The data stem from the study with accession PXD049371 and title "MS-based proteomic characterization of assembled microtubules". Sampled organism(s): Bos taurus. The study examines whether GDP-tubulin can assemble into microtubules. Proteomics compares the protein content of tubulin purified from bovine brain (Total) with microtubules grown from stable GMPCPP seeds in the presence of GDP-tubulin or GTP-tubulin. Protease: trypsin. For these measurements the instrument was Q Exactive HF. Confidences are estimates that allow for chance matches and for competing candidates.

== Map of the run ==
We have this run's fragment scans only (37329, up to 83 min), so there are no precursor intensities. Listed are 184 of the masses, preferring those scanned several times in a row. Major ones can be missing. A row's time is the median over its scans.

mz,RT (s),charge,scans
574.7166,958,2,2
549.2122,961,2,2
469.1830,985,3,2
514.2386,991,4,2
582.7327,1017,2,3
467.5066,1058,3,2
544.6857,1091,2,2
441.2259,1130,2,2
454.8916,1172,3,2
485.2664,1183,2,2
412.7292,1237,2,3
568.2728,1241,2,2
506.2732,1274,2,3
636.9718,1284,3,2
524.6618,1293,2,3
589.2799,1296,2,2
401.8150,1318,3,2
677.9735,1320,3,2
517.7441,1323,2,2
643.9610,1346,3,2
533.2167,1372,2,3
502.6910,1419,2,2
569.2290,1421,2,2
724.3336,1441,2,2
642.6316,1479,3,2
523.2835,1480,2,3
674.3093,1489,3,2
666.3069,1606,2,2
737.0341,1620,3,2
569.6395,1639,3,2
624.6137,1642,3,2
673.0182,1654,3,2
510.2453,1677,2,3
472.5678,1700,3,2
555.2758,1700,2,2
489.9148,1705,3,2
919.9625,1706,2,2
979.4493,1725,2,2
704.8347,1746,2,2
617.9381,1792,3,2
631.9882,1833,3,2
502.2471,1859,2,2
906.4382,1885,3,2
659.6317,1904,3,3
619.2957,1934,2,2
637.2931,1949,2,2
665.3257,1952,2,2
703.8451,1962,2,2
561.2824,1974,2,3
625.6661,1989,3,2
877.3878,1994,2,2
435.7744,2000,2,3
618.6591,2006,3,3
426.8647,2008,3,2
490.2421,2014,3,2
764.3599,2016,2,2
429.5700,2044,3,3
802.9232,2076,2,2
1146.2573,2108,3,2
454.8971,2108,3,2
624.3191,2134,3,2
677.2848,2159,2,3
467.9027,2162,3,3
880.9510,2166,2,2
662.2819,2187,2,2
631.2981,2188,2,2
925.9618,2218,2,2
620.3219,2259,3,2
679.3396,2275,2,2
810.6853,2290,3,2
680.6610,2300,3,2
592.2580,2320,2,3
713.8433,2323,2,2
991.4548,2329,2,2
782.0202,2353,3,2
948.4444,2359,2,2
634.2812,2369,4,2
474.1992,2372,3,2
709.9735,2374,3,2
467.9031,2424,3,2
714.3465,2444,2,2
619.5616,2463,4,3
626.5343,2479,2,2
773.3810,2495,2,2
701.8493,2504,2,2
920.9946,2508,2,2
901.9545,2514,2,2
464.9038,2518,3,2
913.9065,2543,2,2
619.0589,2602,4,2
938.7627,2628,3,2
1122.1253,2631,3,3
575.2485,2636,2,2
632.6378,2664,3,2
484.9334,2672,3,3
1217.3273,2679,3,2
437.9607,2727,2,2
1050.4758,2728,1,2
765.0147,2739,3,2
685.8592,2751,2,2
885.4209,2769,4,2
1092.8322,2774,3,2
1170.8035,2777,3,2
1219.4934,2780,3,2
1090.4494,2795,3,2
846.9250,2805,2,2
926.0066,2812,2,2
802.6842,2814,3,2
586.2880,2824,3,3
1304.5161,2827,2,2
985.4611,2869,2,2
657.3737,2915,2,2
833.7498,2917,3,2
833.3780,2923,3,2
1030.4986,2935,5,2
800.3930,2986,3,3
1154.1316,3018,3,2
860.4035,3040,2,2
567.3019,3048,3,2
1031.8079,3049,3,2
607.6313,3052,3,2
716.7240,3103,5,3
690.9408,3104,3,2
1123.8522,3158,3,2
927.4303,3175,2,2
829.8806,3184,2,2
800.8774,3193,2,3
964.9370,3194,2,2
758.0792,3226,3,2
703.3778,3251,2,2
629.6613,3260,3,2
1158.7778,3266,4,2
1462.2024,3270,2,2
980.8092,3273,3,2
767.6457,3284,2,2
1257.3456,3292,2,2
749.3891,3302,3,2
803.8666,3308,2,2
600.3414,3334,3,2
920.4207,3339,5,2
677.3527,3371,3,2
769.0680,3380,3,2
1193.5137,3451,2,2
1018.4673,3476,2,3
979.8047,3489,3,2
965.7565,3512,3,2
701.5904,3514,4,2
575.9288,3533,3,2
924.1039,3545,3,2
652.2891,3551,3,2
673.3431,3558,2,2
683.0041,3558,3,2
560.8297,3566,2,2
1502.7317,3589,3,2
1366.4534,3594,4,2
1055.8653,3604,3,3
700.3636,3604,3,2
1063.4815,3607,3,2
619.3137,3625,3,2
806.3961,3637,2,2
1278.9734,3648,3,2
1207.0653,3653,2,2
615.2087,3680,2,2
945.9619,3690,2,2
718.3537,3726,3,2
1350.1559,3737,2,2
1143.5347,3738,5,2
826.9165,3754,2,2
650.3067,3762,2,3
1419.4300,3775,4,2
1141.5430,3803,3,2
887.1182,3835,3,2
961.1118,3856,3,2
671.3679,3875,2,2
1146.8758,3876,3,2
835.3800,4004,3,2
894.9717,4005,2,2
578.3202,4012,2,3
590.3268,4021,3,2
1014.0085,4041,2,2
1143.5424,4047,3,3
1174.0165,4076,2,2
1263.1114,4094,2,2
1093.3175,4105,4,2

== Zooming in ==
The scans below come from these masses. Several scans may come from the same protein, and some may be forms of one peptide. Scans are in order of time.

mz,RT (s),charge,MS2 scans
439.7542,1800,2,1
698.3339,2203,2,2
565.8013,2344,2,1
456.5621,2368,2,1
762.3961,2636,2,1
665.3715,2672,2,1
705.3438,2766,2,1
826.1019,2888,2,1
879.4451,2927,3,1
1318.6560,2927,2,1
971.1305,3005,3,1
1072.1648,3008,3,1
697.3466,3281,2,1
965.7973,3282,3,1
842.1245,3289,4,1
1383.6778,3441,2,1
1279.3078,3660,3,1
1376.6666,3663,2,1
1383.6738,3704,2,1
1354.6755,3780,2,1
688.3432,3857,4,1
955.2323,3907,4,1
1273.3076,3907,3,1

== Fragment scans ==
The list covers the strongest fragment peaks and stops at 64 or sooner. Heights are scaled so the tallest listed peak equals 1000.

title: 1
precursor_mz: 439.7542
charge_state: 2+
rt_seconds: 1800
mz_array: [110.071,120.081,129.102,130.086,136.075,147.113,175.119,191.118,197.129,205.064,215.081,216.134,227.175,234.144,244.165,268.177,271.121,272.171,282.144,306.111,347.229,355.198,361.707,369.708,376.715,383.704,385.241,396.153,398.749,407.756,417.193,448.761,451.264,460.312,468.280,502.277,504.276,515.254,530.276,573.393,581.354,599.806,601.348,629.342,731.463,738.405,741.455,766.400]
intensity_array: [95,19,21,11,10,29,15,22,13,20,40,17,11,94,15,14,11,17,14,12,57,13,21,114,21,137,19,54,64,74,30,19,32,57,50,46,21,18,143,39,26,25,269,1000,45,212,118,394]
Suggested sequence: M[+15.9949]GTLLISK (90%)
Protein: Tubulin beta-2B chain (TUBB2B, Q6B856) (or a close relative)
Ion assignments:
| m/z | ion |
|---|---|
| 129.102 | y1-H2O |
| 130.086 | y1-NH3 |
| 147.113 | y1 |
| 205.064 | b2 |
| 216.134 | y2-H2O |
| 234.144 | y2 |
| 306.111 | b3 |
| 347.229 | y3 |
| 355.198 | b4-CH4SO |
| 407.756 | prec-CH4SO^2 |
| 460.312 | y4 |
| 468.280 | b5-CH4SO |
| 573.393 | y5 |
| 731.463 | y7 |

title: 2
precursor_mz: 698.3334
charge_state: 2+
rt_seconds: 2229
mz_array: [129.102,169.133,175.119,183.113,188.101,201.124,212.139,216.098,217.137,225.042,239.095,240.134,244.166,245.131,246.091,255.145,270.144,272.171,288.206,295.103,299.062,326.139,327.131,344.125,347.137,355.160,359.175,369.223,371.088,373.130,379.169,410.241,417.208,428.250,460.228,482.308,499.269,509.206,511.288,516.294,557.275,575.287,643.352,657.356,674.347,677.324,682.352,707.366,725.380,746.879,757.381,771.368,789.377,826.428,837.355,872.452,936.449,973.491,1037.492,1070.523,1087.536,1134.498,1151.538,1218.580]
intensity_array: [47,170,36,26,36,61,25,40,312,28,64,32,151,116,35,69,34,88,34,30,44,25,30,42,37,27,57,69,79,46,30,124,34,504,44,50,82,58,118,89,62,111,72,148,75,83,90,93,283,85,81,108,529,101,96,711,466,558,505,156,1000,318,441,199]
Suggested sequence: IMNTFS[+27.9949]VM[+15.9949]PSPK (90%)
Protein: Tubulin beta-2B chain (TUBB2B, Q6B856) (or a close relative)
Ion assignments:
| m/z | ion |
|---|---|
| 129.102 | y1-H2O |
| 188.101 | int. NT-CO |
| 216.098 | int. NT |
| 217.137 | a2 |
| 244.166 | y2 |
| 245.131 | b2 |
| 246.091 | int. MN |
| 347.137 | int. MNT |
| 359.175 | b3 |
| 410.241 | y4-H2O |
| 428.250 | y4 |
| 460.228 | b4 |
| 509.206 | int. FS[+27.9949]VM[+15.9949] |
| 511.288 | y5-CH4SO |
| 557.275 | y5-H2O |
| 575.287 | y5 |
| 674.347 | y6 |
| 725.380 | y7-CH4SO |
| 771.368 | y7-H2O |
| 789.377 | y7 |
| 872.452 | y8-CH4SO |
| 936.449 | y8 |
| 973.491 | y9-CH4SO |
| 1037.492 | y9 |
| 1087.536 | y10-CH4SO |
| 1134.498 | b10-H2O |
| 1151.538 | y10 |
| 1218.580 | y11-CH4SO |

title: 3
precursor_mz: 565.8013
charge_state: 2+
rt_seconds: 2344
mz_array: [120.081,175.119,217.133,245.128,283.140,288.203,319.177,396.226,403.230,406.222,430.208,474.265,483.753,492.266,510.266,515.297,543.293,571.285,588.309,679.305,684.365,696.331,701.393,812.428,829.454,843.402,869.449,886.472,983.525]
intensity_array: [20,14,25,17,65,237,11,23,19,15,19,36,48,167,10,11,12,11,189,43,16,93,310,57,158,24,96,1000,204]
Suggested sequence: FPGQLNADLR (99%)
Protein: Tubulin beta-2B chain (TUBB2B, Q6B856) (or a close relative)
Ion assignments:
| m/z | ion |
|---|---|
| 120.081 | imm(F) |
| 175.119 | y1 |
| 217.133 | a2 |
| 245.128 | b2 |
| 283.140 | int. PGQ |
| 288.203 | y2 |
| 396.226 | int. PGQL |
| 403.230 | y3 |
| 406.222 | y7-H2O^2 |
| 430.208 | b4 |
| 474.265 | y4 |
| 483.753 | y9-NH3^2 |
| 492.266 | y9^2 |
| 510.266 | int. PGQLN |
| 515.297 | a5 |
| 543.293 | b5 |
| 571.285 | y5-NH3 |
| 588.309 | y5 |
| 684.365 | y6-NH3 |
| 701.393 | y6 |
| 812.428 | y7-NH3 |
| 829.454 | y7 |
| 843.402 | b8 |
| 869.449 | y8-NH3 |
| 886.472 | y8 |
| 983.525 | y9 |

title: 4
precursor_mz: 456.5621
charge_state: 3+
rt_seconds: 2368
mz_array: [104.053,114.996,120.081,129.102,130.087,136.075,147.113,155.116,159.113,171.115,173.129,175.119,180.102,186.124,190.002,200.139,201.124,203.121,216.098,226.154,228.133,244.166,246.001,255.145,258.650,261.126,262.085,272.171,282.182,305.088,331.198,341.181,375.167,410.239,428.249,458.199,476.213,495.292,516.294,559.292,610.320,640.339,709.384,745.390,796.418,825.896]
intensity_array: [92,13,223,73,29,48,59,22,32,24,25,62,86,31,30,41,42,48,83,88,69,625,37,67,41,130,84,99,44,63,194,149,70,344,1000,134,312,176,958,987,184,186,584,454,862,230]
Suggested sequence: IM[+15.9949]NTFSVMPSPK (99%)
Protein: Tubulin beta-2B chain (TUBB2B, Q6B856) (or a close relative)
Ion assignments:
| m/z | ion |
|---|---|
| 104.053 | imm(M) |
| 120.081 | imm(F) |
| 129.102 | y1-H2O |
| 130.087 | y1-NH3 |
| 147.113 | y1 |
| 216.098 | int. NT |
| 226.154 | y2-H2O |
| 244.166 | y2 |
| 261.126 | b2 |
| 262.085 | int. M[+15.9949]N |
| 331.198 | y3 |
| 375.167 | b3 |
| 410.239 | y4-H2O |
| 428.249 | y4 |
| 476.213 | b4 |
| 559.292 | y5 |
| 745.390 | y7 |

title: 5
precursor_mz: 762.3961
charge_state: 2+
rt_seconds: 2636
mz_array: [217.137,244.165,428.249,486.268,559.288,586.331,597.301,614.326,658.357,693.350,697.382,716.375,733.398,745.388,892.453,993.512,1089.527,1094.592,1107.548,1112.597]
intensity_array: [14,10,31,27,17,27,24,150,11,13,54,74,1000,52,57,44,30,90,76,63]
Against scan 4, the neutral mass is about 156.11 Da heavier. Recurring here: that scan's y2, y4, y5 and y7.
Suggested sequence: RIM[+15.9949]NTFSVMPSPK (90%)
Protein: Tubulin beta-2B chain (TUBB2B, Q6B856) (or a close relative)
Ion assignments:
| m/z | ion |
|---|---|
| 244.165 | y2 |
| 428.249 | y4 |
| 559.288 | y5 |
| 597.301 | b10^2 |
| 658.357 | y6 |
| 745.388 | y7 |
| 892.453 | y8 |
| 993.512 | y9 |
| 1089.527 | y10-H2O |
| 1107.548 | y10 |

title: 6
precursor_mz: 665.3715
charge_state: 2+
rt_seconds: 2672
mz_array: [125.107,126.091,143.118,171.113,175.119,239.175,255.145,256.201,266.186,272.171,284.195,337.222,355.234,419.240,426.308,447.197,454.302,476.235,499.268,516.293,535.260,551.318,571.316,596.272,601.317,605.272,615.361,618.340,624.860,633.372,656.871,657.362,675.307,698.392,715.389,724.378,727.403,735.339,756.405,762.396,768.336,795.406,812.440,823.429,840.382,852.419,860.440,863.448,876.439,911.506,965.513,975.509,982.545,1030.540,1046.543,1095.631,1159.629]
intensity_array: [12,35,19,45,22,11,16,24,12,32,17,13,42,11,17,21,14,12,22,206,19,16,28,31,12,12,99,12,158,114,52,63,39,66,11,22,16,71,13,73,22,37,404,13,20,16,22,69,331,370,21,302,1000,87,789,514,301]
Suggested sequence: [+42.0106]-KLAVNM[+15.9949]VPFPR (90%)
Protein: Tubulin beta-2B chain (TUBB2B, Q6B856) (or a close relative)
Ion assignments:
| m/z | ion |
|---|---|
| 143.118 | a1 |
| 171.113 | b1 |
| 175.119 | y1 |
| 255.145 | y2-NH3 |
| 256.201 | a2 |
| 266.186 | b2-H2O |
| 272.171 | y2 |
| 284.195 | b2 |
| 337.222 | b3-H2O |
| 355.234 | b3 |
| 419.240 | y3 |
| 426.308 | a4 |
| 454.302 | b4 |
| 499.268 | y4-NH3 |
| 516.293 | y4 |
| 551.318 | b5-NH3 |
| 615.361 | y5 |
| 633.372 | prec-CH4SO^2 |
| 762.396 | y6 |
| 812.440 | y7-CH4SO |
| 876.439 | y7 |
| 911.506 | b8 |
| 975.509 | y8 |
| 982.545 | y9-CH4SO |
| 1046.543 | y9 |
| 1095.631 | y10-CH4SO |
| 1159.629 | y10 |

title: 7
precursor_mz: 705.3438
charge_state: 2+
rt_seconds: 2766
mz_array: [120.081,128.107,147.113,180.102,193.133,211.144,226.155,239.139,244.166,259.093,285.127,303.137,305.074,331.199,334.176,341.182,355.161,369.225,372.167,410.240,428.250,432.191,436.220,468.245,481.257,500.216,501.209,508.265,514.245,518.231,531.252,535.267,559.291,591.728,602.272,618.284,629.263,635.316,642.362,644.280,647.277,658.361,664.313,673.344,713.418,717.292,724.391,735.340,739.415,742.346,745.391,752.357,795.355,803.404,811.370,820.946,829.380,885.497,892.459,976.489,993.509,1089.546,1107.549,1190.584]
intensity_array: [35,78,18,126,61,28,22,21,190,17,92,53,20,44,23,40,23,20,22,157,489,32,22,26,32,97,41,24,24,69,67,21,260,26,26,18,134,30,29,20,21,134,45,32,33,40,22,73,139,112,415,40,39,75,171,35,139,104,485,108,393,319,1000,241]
Against scan 4, the neutral mass is about 42.01 Da heavier. Shared peaks include that scan's y1, y2, y3, y4, y5 and y7. Moved by the same mass: scan 4's b2 to 303.137, b4 to 518.231.
Suggested sequence: [+42.0106]-IM[+15.9949]NTFSVMPSPK (85%)
Protein: Tubulin beta-2B chain (TUBB2B, Q6B856) (or a close relative)
Ion assignments:
| m/z | ion |
|---|---|
| 120.081 | imm(F) |
| 128.107 | a1 |
| 147.113 | y1 |
| 226.155 | y2-H2O |
| 239.139 | b2-CH4SO |
| 244.166 | y2 |
| 285.127 | b2-H2O |
| 303.137 | b2 |
| 331.199 | y3 |
| 334.176 | int. FSV |
| 410.240 | y4-H2O |
| 428.250 | y4 |
| 500.216 | b4-H2O |
| 518.231 | b4 |
| 559.291 | y5 |
| 658.361 | y6 |
| 673.344 | prec-CH4SO^2 |
| 745.391 | y7 |
| 892.459 | y8 |
| 976.489 | y9-NH3 |
| 993.509 | y9 |
| 1089.546 | y10-H2O |
| 1107.549 | y10 |
| 1190.584 | y11-CH4SO |

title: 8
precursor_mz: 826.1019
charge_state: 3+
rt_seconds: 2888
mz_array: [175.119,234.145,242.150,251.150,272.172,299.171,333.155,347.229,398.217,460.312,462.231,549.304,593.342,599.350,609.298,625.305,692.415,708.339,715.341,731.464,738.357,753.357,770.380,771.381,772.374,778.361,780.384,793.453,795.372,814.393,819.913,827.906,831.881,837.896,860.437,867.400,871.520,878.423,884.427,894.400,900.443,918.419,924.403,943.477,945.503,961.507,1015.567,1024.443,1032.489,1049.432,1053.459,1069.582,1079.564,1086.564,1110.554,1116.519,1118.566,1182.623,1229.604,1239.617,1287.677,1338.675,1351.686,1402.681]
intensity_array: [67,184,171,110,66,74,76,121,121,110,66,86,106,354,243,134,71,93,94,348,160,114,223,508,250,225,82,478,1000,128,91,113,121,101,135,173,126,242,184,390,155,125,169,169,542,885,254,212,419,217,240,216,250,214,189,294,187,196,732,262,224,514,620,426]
Relative to scan 1, the neutral mass is about 1597.79 Da heavier. The peaks in common include scan 1's y2, y3, y4 and y7.
Suggested sequence: LQGFQLTHSLGGGTGSGM[+15.9949]GTLLISK (90%)
Protein: Tubulin beta-2B chain (TUBB2B, Q6B856) (or a close relative)
Ion assignments:
| m/z | ion |
|---|---|
| 234.145 | y2 |
| 242.150 | b2 |
| 299.171 | b3 |
| 347.229 | y3 |
| 460.312 | y4 |
| 731.464 | y7 |
| 771.381 | b16^2 |
| 871.520 | y9-CH4SO |
| 943.477 | y20-NH3^2 |
| 1079.564 | y11 |
| 1182.623 | b11 |
| 1351.686 | y15 |

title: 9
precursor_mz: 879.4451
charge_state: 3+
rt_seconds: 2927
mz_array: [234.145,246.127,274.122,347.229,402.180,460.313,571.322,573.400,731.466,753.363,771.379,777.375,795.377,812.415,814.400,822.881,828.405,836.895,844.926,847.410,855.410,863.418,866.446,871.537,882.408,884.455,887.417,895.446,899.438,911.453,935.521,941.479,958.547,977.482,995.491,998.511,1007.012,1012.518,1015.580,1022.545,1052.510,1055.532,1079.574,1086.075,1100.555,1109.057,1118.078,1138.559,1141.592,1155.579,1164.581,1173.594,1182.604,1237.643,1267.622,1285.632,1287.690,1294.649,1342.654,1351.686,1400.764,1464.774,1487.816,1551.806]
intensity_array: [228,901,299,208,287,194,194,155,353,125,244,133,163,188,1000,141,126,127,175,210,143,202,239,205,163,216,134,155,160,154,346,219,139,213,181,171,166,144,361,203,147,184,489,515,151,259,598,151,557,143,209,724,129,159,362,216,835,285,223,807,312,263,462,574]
Against scan 8, the neutral mass is about 160.03 Da heavier. The peaks in common include scan 8's y2, y3, y4, y7, y11 and y15. Shifted by that mass: that scan's b2 to 402.180 (b3 here), b11 to 1342.654 (b12 here).
Suggested sequence: C[+57.0215]LQGFQLTHSLGGGTGSGM[+15.9949]GTLLISK (99%)
Protein: Tubulin beta-2B chain (TUBB2B, Q6B856) (or a close relative)
Ion assignments:
| m/z | ion |
|---|---|
| 234.145 | y2 |
| 246.127 | a2 |
| 274.122 | b2 |
| 347.229 | y3 |
| 402.180 | b3 |
| 460.313 | y4 |
| 573.400 | y5 |
| 731.466 | y7 |
| 844.926 | y18^2 |
| 847.410 | b7 |
| 935.521 | y9 |
| 1007.012 | y21-H2O^2 |
| 1015.580 | y11-CH4SO |
| 1022.545 | y10 |
| 1079.574 | y11 |
| 1086.075 | y23-CH4SO^2 |
| 1109.057 | y23-H2O^2 |
| 1118.078 | y23^2 |
| 1173.594 | y24-NH3^2 |
| 1237.643 | y13 |
| 1267.622 | b11-H2O |
| 1285.632 | b11 |
| 1287.690 | y15-CH4SO |
| 1294.649 | y14 |
| 1342.654 | b12 |
| 1351.686 | y15 |
| 1400.764 | y16-CH4SO |
| 1464.774 | y16 |
| 1551.806 | y17 |

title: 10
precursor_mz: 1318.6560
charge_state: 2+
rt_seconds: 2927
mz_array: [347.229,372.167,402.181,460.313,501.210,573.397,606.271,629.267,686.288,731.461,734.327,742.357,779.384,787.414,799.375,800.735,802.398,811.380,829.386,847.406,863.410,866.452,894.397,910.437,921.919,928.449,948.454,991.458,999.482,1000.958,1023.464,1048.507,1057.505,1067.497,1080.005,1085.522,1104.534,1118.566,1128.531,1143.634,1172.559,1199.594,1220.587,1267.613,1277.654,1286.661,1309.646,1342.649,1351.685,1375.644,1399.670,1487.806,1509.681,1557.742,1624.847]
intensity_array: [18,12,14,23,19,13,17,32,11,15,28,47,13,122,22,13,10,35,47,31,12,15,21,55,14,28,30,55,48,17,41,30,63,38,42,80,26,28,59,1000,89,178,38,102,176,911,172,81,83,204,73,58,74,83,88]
The same neutral mass as scan 9, in a different charge state and at about the same time. Recurring here: scan 9's b3, b7, b12, y3, y4, y5, y7 and y15.
Suggested sequence: C[+57.0215]LQGFQLTHSLGGGTGSGM[+15.9949]GTLLISK (99%)
Protein: Tubulin beta-2B chain (TUBB2B, Q6B856) (or a close relative)
Ion assignments:
| m/z | ion |
|---|---|
| 347.229 | y3 |
| 402.181 | b3 |
| 460.313 | y4 |
| 573.397 | y5 |
| 606.271 | b5 |
| 731.461 | y7 |
| 734.327 | b6 |
| 779.384 | b15^2 |
| 799.375 | b16-NH3^2 |
| 829.386 | b7-H2O |
| 847.406 | b7 |
| 948.454 | b8 |
| 1023.464 | b21-H2O^2 |
| 1067.497 | b9-H2O |
| 1080.005 | b22-H2O^2 |
| 1085.522 | b9 |
| 1172.559 | b10 |
| 1267.613 | b11-H2O |
| 1277.654 | y14-NH3 |
| 1286.661 | prec-CH4SO^2 |
| 1309.646 | prec-H2O^2 |
| 1342.649 | b12 |
| 1351.685 | y15 |
| 1399.670 | b13 |
| 1487.806 | y17-CH4SO |
| 1557.742 | b15 |

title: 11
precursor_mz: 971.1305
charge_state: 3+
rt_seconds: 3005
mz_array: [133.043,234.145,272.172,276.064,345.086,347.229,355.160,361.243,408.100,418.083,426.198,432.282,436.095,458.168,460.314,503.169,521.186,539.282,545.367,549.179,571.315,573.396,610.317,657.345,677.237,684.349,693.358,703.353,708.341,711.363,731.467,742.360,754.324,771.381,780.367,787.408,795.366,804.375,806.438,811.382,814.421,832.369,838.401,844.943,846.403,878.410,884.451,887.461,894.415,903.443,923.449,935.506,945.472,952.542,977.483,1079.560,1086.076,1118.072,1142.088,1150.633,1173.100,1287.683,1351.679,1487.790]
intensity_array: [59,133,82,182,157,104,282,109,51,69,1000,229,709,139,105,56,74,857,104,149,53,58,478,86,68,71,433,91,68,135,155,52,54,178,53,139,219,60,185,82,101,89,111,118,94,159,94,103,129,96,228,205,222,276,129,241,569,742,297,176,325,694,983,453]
Relative to scan 9, the neutral mass is about 275.06 Da heavier. Shared peaks include that scan's y2, y3, y4, y5, y7, y15, y18^2 and y23^2. Shifted by that mass: scan 9's b2 to 549.179 (b4 here), b3 to 677.237 (b5 here).
Suggested sequence: C[+57.0215]DC[+57.0215]LQGFQLTHSLGGGTGSGM[+15.9949]GTLLISK (90%)
Protein: Tubulin beta-2B chain (TUBB2B, Q6B856) (or a close relative)
Ion assignments:
| m/z | ion |
|---|---|
| 133.043 | a1 |
| 234.145 | y2 |
| 276.064 | b2 |
| 347.229 | y3 |
| 408.100 | a3 |
| 418.083 | b3-H2O |
| 436.095 | b3 |
| 460.314 | y4 |
| 521.186 | a4 |
| 549.179 | b4 |
| 573.396 | y5 |
| 610.317 | y13-H2O^2 |
| 677.237 | b5 |
| 731.467 | y7 |
| 844.943 | y18^2 |
| 1086.076 | y23-CH4SO^2 |
| 1118.072 | y23^2 |
| 1173.100 | y24-H2O^2 |
| 1287.683 | y15-CH4SO |
| 1351.679 | y15 |

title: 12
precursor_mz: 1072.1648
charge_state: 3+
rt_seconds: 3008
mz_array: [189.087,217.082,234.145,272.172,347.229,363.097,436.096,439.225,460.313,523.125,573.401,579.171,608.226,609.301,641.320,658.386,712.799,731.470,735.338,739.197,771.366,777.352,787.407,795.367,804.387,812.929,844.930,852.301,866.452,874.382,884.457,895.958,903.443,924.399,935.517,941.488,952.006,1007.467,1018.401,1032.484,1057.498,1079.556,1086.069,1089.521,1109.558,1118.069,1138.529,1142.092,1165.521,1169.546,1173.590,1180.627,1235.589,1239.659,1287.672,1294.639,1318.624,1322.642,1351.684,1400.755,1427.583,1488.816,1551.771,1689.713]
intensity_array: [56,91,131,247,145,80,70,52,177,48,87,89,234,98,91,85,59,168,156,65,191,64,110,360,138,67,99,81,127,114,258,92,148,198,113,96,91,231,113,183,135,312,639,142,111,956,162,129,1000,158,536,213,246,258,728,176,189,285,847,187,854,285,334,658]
Compared with scan 11, this peptide measures about 303.10 Da heavier. Recurring here: that scan's y2, y3, y4, y5, y7, y15, y18^2 and y23^2. Shifted by that mass: scan 11's b2 to 579.171 (b5 here), b3 to 739.197 (b6 here), b4 to 852.301 (b7 here).
Suggested sequence: SESC[+57.0215]DC[+57.0215]LQGFQLTHSLGGGTGSGM[+15.9949]GTLLISK (99%)
Protein: Tubulin beta-2B chain (TUBB2B, Q6B856)
Ion assignments:
| m/z | ion |
|---|---|
| 189.087 | a2 |
| 217.082 | b2 |
| 234.145 | y2 |
| 347.229 | y3 |
| 363.097 | int. SC[+57.0215]D |
| 436.096 | int. C[+57.0215]DC[+57.0215] |
| 460.313 | y4 |
| 523.125 | int. SC[+57.0215]DC[+57.0215] |
| 573.401 | y5 |
| 579.171 | b5 |
| 731.470 | y7 |
| 739.197 | b6 |
| 844.930 | y18^2 |
| 852.301 | b7 |
| 935.517 | y9 |
| 952.006 | y20^2 |
| 1079.556 | y11 |
| 1086.069 | y23-CH4SO^2 |
| 1109.558 | y23-NH3^2 |
| 1118.069 | y23^2 |
| 1173.590 | y24-NH3^2 |
| 1180.627 | y12 |
| 1351.684 | y15 |

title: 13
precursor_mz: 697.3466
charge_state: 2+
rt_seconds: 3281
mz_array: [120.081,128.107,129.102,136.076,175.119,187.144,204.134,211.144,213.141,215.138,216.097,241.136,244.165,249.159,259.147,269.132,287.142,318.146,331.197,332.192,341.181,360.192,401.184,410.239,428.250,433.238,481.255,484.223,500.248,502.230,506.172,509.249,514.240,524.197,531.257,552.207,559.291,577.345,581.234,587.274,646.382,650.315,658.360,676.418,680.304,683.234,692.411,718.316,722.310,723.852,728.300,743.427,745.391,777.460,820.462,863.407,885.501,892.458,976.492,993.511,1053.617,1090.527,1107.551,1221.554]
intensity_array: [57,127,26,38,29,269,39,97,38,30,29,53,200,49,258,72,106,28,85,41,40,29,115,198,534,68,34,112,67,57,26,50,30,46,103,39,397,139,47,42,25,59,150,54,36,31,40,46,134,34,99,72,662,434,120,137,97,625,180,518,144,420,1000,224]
Relative to scan 4, this peptide measures about 26.01 Da heavier. Recurring here: that scan's y2, y3, y4, y5 and y7. Shifted by that mass: scan 4's b2 to 287.142, b3 to 401.184, b4 to 502.230.
Suggested sequence: [+26.0157]-IM[+15.9949]NTFSVMPSPK (90%)
Protein: Tubulin beta-2B chain (TUBB2B, Q6B856) (or a close relative)
Ion assignments:
| m/z | ion |
|---|---|
| 120.081 | imm(F) |
| 129.102 | y1-H2O |
| 216.097 | int. NT |
| 244.165 | y2 |
| 259.147 | a2 |
| 269.132 | b2-H2O |
| 287.142 | b2 |
| 318.146 | int. SVM |
| 331.197 | y3 |
| 401.184 | b3 |
| 410.239 | y4-H2O |
| 428.250 | y4 |
| 484.223 | b4-H2O |
| 502.230 | b4 |
| 559.291 | y5 |
| 658.360 | y6 |
| 718.316 | b6-H2O |
| 745.391 | y7 |
| 892.458 | y8 |
| 993.511 | y9 |
| 1090.527 | y10-NH3 |
| 1107.551 | y10 |

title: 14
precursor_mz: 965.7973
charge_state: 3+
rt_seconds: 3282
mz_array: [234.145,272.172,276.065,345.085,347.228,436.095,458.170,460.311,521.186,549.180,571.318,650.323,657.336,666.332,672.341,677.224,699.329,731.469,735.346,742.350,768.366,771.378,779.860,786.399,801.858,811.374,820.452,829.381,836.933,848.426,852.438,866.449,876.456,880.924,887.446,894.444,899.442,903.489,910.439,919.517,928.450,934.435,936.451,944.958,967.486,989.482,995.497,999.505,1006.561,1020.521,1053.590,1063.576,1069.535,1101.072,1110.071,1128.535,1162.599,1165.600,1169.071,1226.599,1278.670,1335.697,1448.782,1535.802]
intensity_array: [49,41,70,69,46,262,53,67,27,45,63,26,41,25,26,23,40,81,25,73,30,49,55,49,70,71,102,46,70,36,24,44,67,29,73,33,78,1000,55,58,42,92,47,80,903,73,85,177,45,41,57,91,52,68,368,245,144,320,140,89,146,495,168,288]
Against scan 11, the neutral mass is about 16.00 Da lighter. Shared peaks include scan 11's b2, b3, b4, y2, y3, y4 and y7. Shifted by that mass, divided by the ion's charge: that scan's y15 to 1335.697, y18^2 to 836.933, y23^2 to 1110.071.
Suggested sequence: C[+57.0215]DC[+57.0215]LQGFQLTHSLGGGTGSGMGTLLISK (99%)
Protein: Tubulin beta-2B chain (TUBB2B, Q6B856) (or a close relative)
Ion assignments:
| m/z | ion |
|---|---|
| 234.145 | y2 |
| 276.065 | b2 |
| 347.228 | y3 |
| 436.095 | b3 |
| 460.311 | y4 |
| 521.186 | a4 |
| 549.180 | b4 |
| 731.469 | y7 |
| 836.933 | y18^2 |
| 887.446 | y19^2 |
| 919.517 | y9 |
| 999.505 | y21-NH3^2 |
| 1006.561 | y10 |
| 1063.576 | y11 |
| 1101.072 | y23-H2O^2 |
| 1110.071 | y23^2 |
| 1165.600 | y24-NH3^2 |
| 1278.670 | y14 |
| 1335.697 | y15 |
| 1448.782 | y16 |
| 1535.802 | y17 |

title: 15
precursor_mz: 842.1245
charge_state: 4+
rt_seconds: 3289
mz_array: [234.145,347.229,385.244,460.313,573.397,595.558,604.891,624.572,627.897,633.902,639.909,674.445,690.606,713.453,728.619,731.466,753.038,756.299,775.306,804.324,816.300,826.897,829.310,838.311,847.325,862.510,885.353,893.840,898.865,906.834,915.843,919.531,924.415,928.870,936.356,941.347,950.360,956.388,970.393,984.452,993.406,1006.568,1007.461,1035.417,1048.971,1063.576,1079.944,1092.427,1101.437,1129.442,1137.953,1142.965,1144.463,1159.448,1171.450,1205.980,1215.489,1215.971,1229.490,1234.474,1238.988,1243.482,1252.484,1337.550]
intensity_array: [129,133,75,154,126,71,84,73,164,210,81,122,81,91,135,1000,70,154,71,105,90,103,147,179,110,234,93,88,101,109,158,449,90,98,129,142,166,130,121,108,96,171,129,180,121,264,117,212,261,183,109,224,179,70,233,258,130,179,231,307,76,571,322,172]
Suggested sequence: ESESC[+57.0215]DC[+57.0215]LQGFQLTHSLGGGTGSGMGTLLISK + a calcium ion in place of two protons (+37.947 Da) (site open) (40%)
Protein: Tubulin beta-2B chain (TUBB2B, Q6B856), if the peptide is right
Ion assignments:
| m/z | ion |
|---|---|
| 234.145 | y2 |
| 347.229 | y3 |
| 385.244 | int. GTLL |
| 460.313 | y4 |
| 573.397 | y5 |
| 674.445 | y6 |
| 713.453 | y7-H2O |
| 731.466 | y7 |
| 862.510 | y8 |
| 906.834 | b15-H2O^2 |
| 915.843 | b15^2 |
| 919.531 | y9 |
| 950.360 | b16-H2O^2 |
| 1006.568 | y10 |
| 1007.461 | y29^3 |
| 1035.417 | b18-H2O^2 |
| 1063.576 | y11 |
| 1092.427 | b20-H2O^2 |
| 1101.437 | b20^2 |
| 1142.965 | b21-H2O^2 |
| 1171.450 | b22-H2O^2 |
| 1243.482 | b24-H2O^2 |
| 1252.484 | b24^2 |

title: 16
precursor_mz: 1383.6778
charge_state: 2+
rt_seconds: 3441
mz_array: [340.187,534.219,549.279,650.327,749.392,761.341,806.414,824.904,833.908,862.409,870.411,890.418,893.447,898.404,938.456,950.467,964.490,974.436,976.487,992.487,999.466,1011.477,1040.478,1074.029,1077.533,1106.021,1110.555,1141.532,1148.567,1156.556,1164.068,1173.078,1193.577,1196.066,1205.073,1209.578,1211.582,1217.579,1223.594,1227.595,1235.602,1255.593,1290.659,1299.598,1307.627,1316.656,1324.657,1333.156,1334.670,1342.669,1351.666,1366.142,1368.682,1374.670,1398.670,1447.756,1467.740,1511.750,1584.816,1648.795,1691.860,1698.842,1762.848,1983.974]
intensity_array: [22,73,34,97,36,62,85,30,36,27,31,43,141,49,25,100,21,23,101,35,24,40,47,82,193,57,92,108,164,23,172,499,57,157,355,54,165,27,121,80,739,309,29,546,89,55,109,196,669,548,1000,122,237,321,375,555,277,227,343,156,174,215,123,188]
Suggested sequence: [+42.0106]-LTTPTYGDLNHLVSATM[+15.9949]SGVTTC[+57.0215]LR (99%)
Protein: Tubulin beta-2B chain (TUBB2B, Q6B856) (or a close relative)
Ion assignments:
| m/z | ion |
|---|---|
| 340.187 | b3-H2O |
| 534.219 | int. PTYGD |
| 549.279 | y4 |
| 650.327 | y5 |
| 749.392 | y6 |
| 806.414 | y7 |
| 824.904 | y15^2 |
| 893.447 | y8 |
| 938.456 | y17^2 |
| 976.487 | y9-CH4SO |
| 1040.478 | y9 |
| 1074.029 | y20-CH4SO^2 |
| 1077.533 | y10-CH4SO |
| 1106.021 | y20^2 |
| 1141.532 | y10 |
| 1148.567 | y11-CH4SO |
| 1156.556 | y21^2 |
| 1173.078 | y22-CH4SO^2 |
| 1196.066 | y22-H2O^2 |
| 1205.073 | y22^2 |
| 1227.595 | a11 |
| 1235.602 | y12-CH4SO |
| 1255.593 | b11 |
| 1299.598 | y12 |
| 1334.670 | y13-CH4SO |
| 1351.666 | b12-NH3 |
| 1368.682 | b12 |
| 1374.670 | prec-H2O^2 |
| 1398.670 | y13 |
| 1447.756 | y14-CH4SO |
| 1467.740 | b13 |
| 1511.750 | y14 |
| 1584.816 | y15-CH4SO |
| 1648.795 | y15 |
| 1698.842 | y16-CH4SO |
| 1762.848 | y16 |
| 1983.974 | y19-CH4SO |

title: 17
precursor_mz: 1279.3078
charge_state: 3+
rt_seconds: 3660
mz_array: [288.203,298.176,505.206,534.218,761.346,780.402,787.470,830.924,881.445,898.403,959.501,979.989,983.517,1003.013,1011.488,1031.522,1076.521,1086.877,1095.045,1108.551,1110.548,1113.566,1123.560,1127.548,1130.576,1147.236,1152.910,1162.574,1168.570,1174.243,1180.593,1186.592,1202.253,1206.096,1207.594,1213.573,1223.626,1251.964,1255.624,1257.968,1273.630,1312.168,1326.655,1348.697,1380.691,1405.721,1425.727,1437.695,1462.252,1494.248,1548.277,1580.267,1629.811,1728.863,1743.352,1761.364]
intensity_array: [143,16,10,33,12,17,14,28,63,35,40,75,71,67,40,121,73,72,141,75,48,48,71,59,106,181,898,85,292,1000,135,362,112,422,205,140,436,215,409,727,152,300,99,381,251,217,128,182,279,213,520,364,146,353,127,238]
Suggested sequence: LTTPTYGDLNHLVSATM[+15.9949]SGVTTC[+57.0215]LRFPGQLNADLR (90%)
Protein: Tubulin beta-2B chain (TUBB2B, Q6B856) (or a close relative)
Ion assignments:
| m/z | ion |
|---|---|
| 288.203 | y2 |
| 298.176 | b3-H2O |
| 534.218 | int. PTYGD |
| 780.402 | y13^2 |
| 830.924 | y14^2 |
| 881.445 | y15^2 |
| 959.501 | y17^2 |
| 983.517 | y9 |
| 1003.013 | y18^2 |
| 1076.521 | b10 |
| 1113.566 | y10-NH3 |
| 1130.576 | y10 |
| 1162.574 | y21^2 |
| 1174.243 | y32^3 |
| 1206.096 | y22^2 |
| 1213.573 | b11 |
| 1223.626 | y23-CH4SO^2 |
| 1255.624 | y23^2 |
| 1257.968 | prec-CH4SO^3 |
| 1273.630 | prec-NH3^3 |
| 1312.168 | y24^2 |
| 1326.655 | b12 |
| 1348.697 | y25-CH4SO^2 |
| 1380.691 | y25^2 |
| 1425.727 | b13 |
| 1437.695 | y26^2 |
| 1462.252 | y27-CH4SO^2 |
| 1494.248 | y27^2 |
| 1548.277 | y29-CH4SO^2 |
| 1580.267 | y29^2 |

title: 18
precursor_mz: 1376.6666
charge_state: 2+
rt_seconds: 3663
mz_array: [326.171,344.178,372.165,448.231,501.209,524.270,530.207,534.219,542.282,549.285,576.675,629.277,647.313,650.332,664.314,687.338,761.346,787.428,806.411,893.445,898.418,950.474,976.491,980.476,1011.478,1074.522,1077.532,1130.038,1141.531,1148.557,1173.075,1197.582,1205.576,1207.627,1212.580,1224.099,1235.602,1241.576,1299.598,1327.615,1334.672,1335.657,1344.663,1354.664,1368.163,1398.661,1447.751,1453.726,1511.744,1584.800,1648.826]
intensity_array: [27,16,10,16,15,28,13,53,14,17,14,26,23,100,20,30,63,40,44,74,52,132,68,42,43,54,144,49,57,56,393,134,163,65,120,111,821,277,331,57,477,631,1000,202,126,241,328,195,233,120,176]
Suggested sequence: [+27.9949]-LTTPTYGDLNHLVSATM[+15.9949]SGVTTC[+57.0215]LR (40%); or LT[+27.9949]TPTYGDLNHLVSATM[+15.9949]SGVTTC[+57.0215]LR (25%); or LTT[+27.9949]PTYGDLNHLVSATM[+15.9949]SGVTTC[+57.0215]LR (25%)
Protein: Tubulin beta-2B chain (TUBB2B, Q6B856) (or a close relative)
Ion assignments under the best match:
| m/z | ion |
|---|---|
| 326.171 | b3-H2O |
| 344.178 | b3 |
| 448.231 | y3 |
| 524.270 | b5-H2O |
| 534.219 | int. PTYGD |
| 542.282 | b5 |
| 549.285 | y4 |
| 650.332 | y5 |
| 687.338 | b6-H2O |
| 806.411 | y7 |
| 893.445 | y8 |
| 976.491 | y9-CH4SO |
| 1077.532 | y10-CH4SO |
| 1141.531 | y10 |
| 1212.580 | y11 |
| 1235.602 | y12-CH4SO |
| 1241.576 | b11 |
| 1299.598 | y12 |
| 1334.672 | y13-CH4SO |
| 1344.663 | prec-CH4SO^2 |
| 1354.664 | b12 |
| 1368.163 | prec-NH3^2 |
| 1398.661 | y13 |
| 1447.751 | y14-CH4SO |
| 1453.726 | b13 |
| 1511.744 | y14 |
| 1584.800 | y15-CH4SO |
| 1648.826 | y15 |

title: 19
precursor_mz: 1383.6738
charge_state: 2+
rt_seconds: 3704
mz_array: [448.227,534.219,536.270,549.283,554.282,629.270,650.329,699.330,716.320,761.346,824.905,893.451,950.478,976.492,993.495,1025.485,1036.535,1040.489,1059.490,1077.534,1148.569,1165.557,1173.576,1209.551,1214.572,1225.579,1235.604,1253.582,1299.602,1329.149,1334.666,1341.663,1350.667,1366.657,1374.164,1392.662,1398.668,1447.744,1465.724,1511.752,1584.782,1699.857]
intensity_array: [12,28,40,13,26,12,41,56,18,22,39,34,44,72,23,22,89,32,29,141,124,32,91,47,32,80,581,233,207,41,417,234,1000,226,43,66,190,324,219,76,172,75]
Same precursor as scan 16, but 4 min later. Recurring here: that scan's y4, y5, y8, y9, y12, y13, y14 and y15^2.
Suggested sequence: [+42.0106]-LTTPTYGDLNHLVSATM[+15.9949]SGVTTC[+57.0215]LR (90%)
Protein: Tubulin beta-2B chain (TUBB2B, Q6B856) (or a close relative)
Ion assignments:
| m/z | ion |
|---|---|
| 534.219 | int. PTYGD |
| 549.283 | y4 |
| 650.329 | y5 |
| 824.905 | y15^2 |
| 893.451 | y8 |
| 976.492 | y9-CH4SO |
| 1040.489 | y9 |
| 1077.534 | y10-CH4SO |
| 1148.569 | y11-CH4SO |
| 1235.604 | y12-CH4SO |
| 1299.602 | y12 |
| 1334.666 | y13-CH4SO |
| 1350.667 | b12-H2O |
| 1398.668 | y13 |
| 1511.752 | y14 |

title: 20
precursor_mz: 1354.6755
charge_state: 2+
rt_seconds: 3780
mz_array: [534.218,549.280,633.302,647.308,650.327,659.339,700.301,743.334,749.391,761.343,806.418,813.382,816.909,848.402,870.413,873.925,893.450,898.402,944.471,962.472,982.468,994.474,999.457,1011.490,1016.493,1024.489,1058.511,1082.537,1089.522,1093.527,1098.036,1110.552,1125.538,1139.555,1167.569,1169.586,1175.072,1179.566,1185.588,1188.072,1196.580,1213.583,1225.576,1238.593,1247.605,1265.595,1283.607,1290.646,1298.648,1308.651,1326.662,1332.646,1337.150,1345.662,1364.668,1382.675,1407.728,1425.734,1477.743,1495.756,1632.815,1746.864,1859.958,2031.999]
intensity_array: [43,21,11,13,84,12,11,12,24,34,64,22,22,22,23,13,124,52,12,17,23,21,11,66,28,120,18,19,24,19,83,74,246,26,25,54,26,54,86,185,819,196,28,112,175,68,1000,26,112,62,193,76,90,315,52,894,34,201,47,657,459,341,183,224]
Compared with scan 19, this peptide measures about 58.00 Da lighter. The peaks in common include that scan's y4, y5 and y8.
Suggested sequence: LTTPTYGDLNHLVSATMSGVTTC[+57.0215]LR (99%)
Protein: Tubulin beta-2B chain (TUBB2B, Q6B856) (or a close relative)
Ion assignments:
| m/z | ion |
|---|---|
| 534.218 | int. PTYGD |
| 549.280 | y4 |
| 633.302 | y5-NH3 |
| 650.327 | y5 |
| 659.339 | b6-H2O |
| 749.391 | y6 |
| 806.418 | y7 |
| 816.909 | y15^2 |
| 873.925 | y16^2 |
| 893.450 | y8 |
| 944.471 | b9-H2O |
| 962.472 | b9 |
| 1016.493 | y19^2 |
| 1024.489 | y9 |
| 1058.511 | b10-H2O |
| 1089.522 | y20-NH3^2 |
| 1098.036 | y20^2 |
| 1125.538 | y10 |
| 1139.555 | y21-H2O^2 |
| 1185.588 | a11 |
| 1188.072 | y22-H2O^2 |
| 1196.580 | y11 |
| 1213.583 | b11 |
| 1238.593 | y23-H2O^2 |
| 1247.605 | y23^2 |
| 1265.595 | y12-H2O |
| 1283.607 | y12 |
| 1308.651 | b12-H2O |
| 1326.662 | b12 |
| 1345.662 | prec-H2O^2 |
| 1364.668 | y13-H2O |
| 1382.675 | y13 |
| 1407.728 | b13-H2O |
| 1425.734 | b13 |
| 1477.743 | y14-H2O |
| 1495.756 | y14 |
| 1632.815 | y15 |
| 1746.864 | y16 |
| 1859.958 | y17 |
| 2031.999 | y19 |

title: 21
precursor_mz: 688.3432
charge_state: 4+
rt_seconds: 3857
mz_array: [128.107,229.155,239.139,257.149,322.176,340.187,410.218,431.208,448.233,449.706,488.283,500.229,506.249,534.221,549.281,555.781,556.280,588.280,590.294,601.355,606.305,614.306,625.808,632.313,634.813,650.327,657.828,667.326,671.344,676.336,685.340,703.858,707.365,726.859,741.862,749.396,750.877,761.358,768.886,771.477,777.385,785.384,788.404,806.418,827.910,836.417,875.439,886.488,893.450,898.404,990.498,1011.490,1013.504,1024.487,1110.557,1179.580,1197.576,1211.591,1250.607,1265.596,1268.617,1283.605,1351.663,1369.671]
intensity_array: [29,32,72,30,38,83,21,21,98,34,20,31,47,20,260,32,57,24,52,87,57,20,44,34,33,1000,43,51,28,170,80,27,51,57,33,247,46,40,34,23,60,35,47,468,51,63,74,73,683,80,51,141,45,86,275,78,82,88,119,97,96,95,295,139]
Compared with scan 19, this peptide measures about 15.99 Da lighter. Shared peaks include that scan's y4, y5 and y8. Moved by the same mass: that scan's y9 to 1024.487, y12 to 1283.605.
Suggested sequence: [+42.0106]-LTTPTYGDLNHLVSATMSGVTTC[+57.0215]LR (90%)
Protein: Tubulin beta-2B chain (TUBB2B, Q6B856) (or a close relative)
Ion assignments:
| m/z | ion |
|---|---|
| 128.107 | a1 |
| 229.155 | a2 |
| 239.139 | b2-H2O |
| 257.149 | b2 |
| 340.187 | b3-H2O |
| 431.208 | y3-NH3 |
| 448.233 | y3 |
| 534.221 | int. PTYGD |
| 549.281 | y4 |
| 632.313 | y5-H2O |
| 650.327 | y5 |
| 749.396 | y6 |
| 768.886 | b14-H2O^2 |
| 788.404 | y7-H2O |
| 806.418 | y7 |
| 875.439 | y8-H2O |
| 893.450 | y8 |
| 1024.487 | y9 |
| 1265.596 | y12-H2O |
| 1283.605 | y12 |

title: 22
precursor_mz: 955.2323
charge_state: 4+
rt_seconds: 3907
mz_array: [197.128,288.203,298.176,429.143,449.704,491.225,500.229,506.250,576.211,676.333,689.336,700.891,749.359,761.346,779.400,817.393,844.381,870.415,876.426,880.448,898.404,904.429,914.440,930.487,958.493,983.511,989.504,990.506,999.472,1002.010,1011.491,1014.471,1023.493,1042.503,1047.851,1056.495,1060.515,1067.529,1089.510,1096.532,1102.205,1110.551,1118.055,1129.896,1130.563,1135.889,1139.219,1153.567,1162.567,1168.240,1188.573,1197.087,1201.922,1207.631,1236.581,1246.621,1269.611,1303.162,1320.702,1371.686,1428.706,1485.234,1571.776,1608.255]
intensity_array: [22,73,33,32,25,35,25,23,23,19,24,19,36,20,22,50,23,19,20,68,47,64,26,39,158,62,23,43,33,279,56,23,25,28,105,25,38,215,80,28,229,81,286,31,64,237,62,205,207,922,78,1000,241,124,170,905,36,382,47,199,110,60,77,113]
Suggested sequence: LTTPTYGDLNHLVSATMS[-18.0106]GVTTC[+57.0215]LRFP[+15.9949]GQLNADLR (50%); or LTTPTYGDLNHLVSATM[+15.9949]S[-18.0106]GVTTC[+57.0215]LRFPGQLNADLR (15%); or LTTPTYGDLNHLVSATM[+15.9949]SGVTT[-18.0106]C[+57.0215]LRFPGQLNADLR (10%); or LTTPTYGDLNHLVSATM[+15.9949]SGVT[-18.0106]TC[+57.0215]LRFPGQLNADLR (10%)
Protein: Tubulin beta-2B chain (TUBB2B, Q6B856) (or a close relative)
Ion assignments under the best match:
| m/z | ion |
|---|---|
| 197.128 | b2-H2O |
| 288.203 | y2 |
| 298.176 | b3-H2O |
| 779.400 | y13-H2O^2 |
| 876.426 | y32^4 |
| 880.448 | y15-H2O^2 |
| 930.487 | y16-NH3^2 |
| 958.493 | y17-H2O^2 |
| 990.506 | y27^3 |
| 1002.010 | y18^2 |
| 1047.851 | y29^3 |
| 1067.529 | y19^2 |
| 1102.205 | y30^3 |
| 1118.055 | y20^2 |
| 1135.889 | y31^3 |
| 1139.219 | b32^3 |
| 1153.567 | y21^2 |
| 1168.240 | y32^3 |
| 1188.573 | y22-NH3^2 |
| 1197.087 | y22^2 |
| 1201.922 | y33^3 |
| 1246.621 | y23^2 |
| 1303.162 | y24^2 |
| 1371.686 | y25^2 |
| 1428.706 | y26^2 |
| 1485.234 | y27^2 |

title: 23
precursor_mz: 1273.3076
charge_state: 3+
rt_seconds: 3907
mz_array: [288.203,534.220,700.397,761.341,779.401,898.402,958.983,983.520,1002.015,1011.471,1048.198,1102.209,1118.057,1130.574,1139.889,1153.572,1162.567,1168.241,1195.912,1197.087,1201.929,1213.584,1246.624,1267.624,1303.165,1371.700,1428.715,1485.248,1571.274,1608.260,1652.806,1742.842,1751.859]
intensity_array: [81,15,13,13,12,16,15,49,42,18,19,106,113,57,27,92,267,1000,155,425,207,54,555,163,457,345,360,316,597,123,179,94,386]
Suggested sequence: LTTPTYGDLNHLVSATM[+15.9949]S[-18.0106]GVTTC[+57.0215]LRFPGQLNADLR (10%); or LTTPTYGDLNHLVSAT[-18.0106]M[+15.9949]SGVTTC[+57.0215]LRFPGQLNADLR (10%); or LTTPTYGDLNHLVSATM[+15.9949]SGVT[-18.0106]TC[+57.0215]LRFPGQLNADLR (10%); or LTTPTYGDLNHLVSATM[+15.9949]SGVTT[-18.0106]C[+57.0215]LRFPGQLNADLR (10%)
Protein: Tubulin beta-2B chain (TUBB2B, Q6B856) (or a close relative), if the peptide is right
Ion assignments under the best match:
| m/z | ion |
|---|---|
| 288.203 | y2 |
| 534.220 | int. PTYGD |
| 700.397 | y12^2 |
| 983.520 | y9 |
| 1118.057 | y20^2 |
| 1153.572 | y21^2 |
| 1168.241 | y32^3 |
| 1197.087 | y22^2 |
| 1201.929 | y33^3 |
| 1213.584 | b11 |
| 1246.624 | y23^2 |
| 1267.624 | prec-NH3^3 |
| 1303.165 | y24^2 |
| 1371.700 | y25^2 |
| 1428.715 | y26^2 |
| 1485.248 | y27^2 |
| 1571.274 | y29^2 |
| 1652.806 | y30^2 |
| 1742.842 | y32-H2O^2 |
| 1751.859 | y32^2 |

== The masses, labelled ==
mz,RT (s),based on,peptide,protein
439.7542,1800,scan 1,M[+15.9949]GTLLISK,TUBB2B (or a close relative)
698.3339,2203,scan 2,IMNTFS[+27.9949]VM[+15.9949]PSPK,TUBB2B (or a close relative)
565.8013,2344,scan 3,FPGQLNADLR,TUBB2B (or a close relative)
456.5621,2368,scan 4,IM[+15.9949]NTFSVMPSPK,TUBB2B (or a close relative)
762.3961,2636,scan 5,RIM[+15.9949]NTFSVMPSPK,TUBB2B (or a close relative)
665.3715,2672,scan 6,[+42.0106]-KLAVNM[+15.9949]VPFPR,TUBB2B (or a close relative)
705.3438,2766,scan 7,[+42.0106]-IM[+15.9949]NTFSVMPSPK,TUBB2B (or a close relative)
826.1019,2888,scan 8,LQGFQLTHSLGGGTGSGM[+15.9949]GTLLISK,TUBB2B (or a close relative)
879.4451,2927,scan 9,C[+57.0215]LQGFQLTHSLGGGTGSGM[+15.9949]GTLLISK,TUBB2B (or a close relative)
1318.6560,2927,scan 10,C[+57.0215]LQGFQLTHSLGGGTGSGM[+15.9949]GTLLISK,TUBB2B (or a close relative)
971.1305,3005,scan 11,C[+57.0215]DC[+57.0215]LQGFQLTHSLGGGTGSGM[+15.9949]GTLLISK,TUBB2B (or a close relative)
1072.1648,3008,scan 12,SESC[+57.0215]DC[+57.0215]LQGFQLTHSLGGGTGSGM[+15.9949]GTLLISK,TUBB2B
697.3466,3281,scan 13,[+26.0157]-IM[+15.9949]NTFSVMPSPK,TUBB2B (or a close relative)
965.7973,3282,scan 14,C[+57.0215]DC[+57.0215]LQGFQLTHSLGGGTGSGMGTLLISK,TUBB2B (or a close relative)
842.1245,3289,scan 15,"ESESC[+57.0215]DC[+57.0215]LQGFQLTHSLGGGTGSGMGTLLISK and a calcium ion in place of two protons (+37.947 Da), position not fixed by the fragments (only a guess)","TUBB2B, if the peptide is right"
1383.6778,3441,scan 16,[+42.0106]-LTTPTYGDLNHLVSATM[+15.9949]SGVTTC[+57.0215]LR,TUBB2B (or a close relative)
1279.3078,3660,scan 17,LTTPTYGDLNHLVSATM[+15.9949]SGVTTC[+57.0215]LRFPGQLNADLR,TUBB2B (or a close relative)
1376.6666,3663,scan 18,[+27.9949]-LTTPTYGDLNHLVSATM[+15.9949]SGVTTC[+57.0215]LR (site uncertain),TUBB2B (or a close relative)
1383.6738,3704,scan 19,[+42.0106]-LTTPTYGDLNHLVSATM[+15.9949]SGVTTC[+57.0215]LR,TUBB2B (or a close relative)
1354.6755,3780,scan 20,LTTPTYGDLNHLVSATMSGVTTC[+57.0215]LR,TUBB2B (or a close relative)
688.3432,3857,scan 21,[+42.0106]-LTTPTYGDLNHLVSATMSGVTTC[+57.0215]LR,TUBB2B (or a close relative)
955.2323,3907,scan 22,LTTPTYGDLNHLVSATMS[-18.0106]GVTTC[+57.0215]LRFP[+15.9949]GQLNADLR (site uncertain),TUBB2B (or a close relative)
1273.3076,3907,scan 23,LTTPTYGDLNHLVSATM[+15.9949]S[-18.0106]GVTTC[+57.0215]LRFPGQLNADLR (only a guess),"TUBB2B (or a close relative), if the peptide is right"

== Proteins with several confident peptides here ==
- Scans 1, 2, 3, 4, 5, 6, 7, 8, 9, 10, 11, 12, 13, 14, 16, 17, 18, 19, 20, 21 and 22: 11 peptides of Tubulin beta-2B chain (TUBB2B, Q6B856). These scans cover residues 124-154, 162-174 and 217-262 of its 445 residues. 10 of the peptides could also come from a close relative. Scans 15 and 23 may belong here too.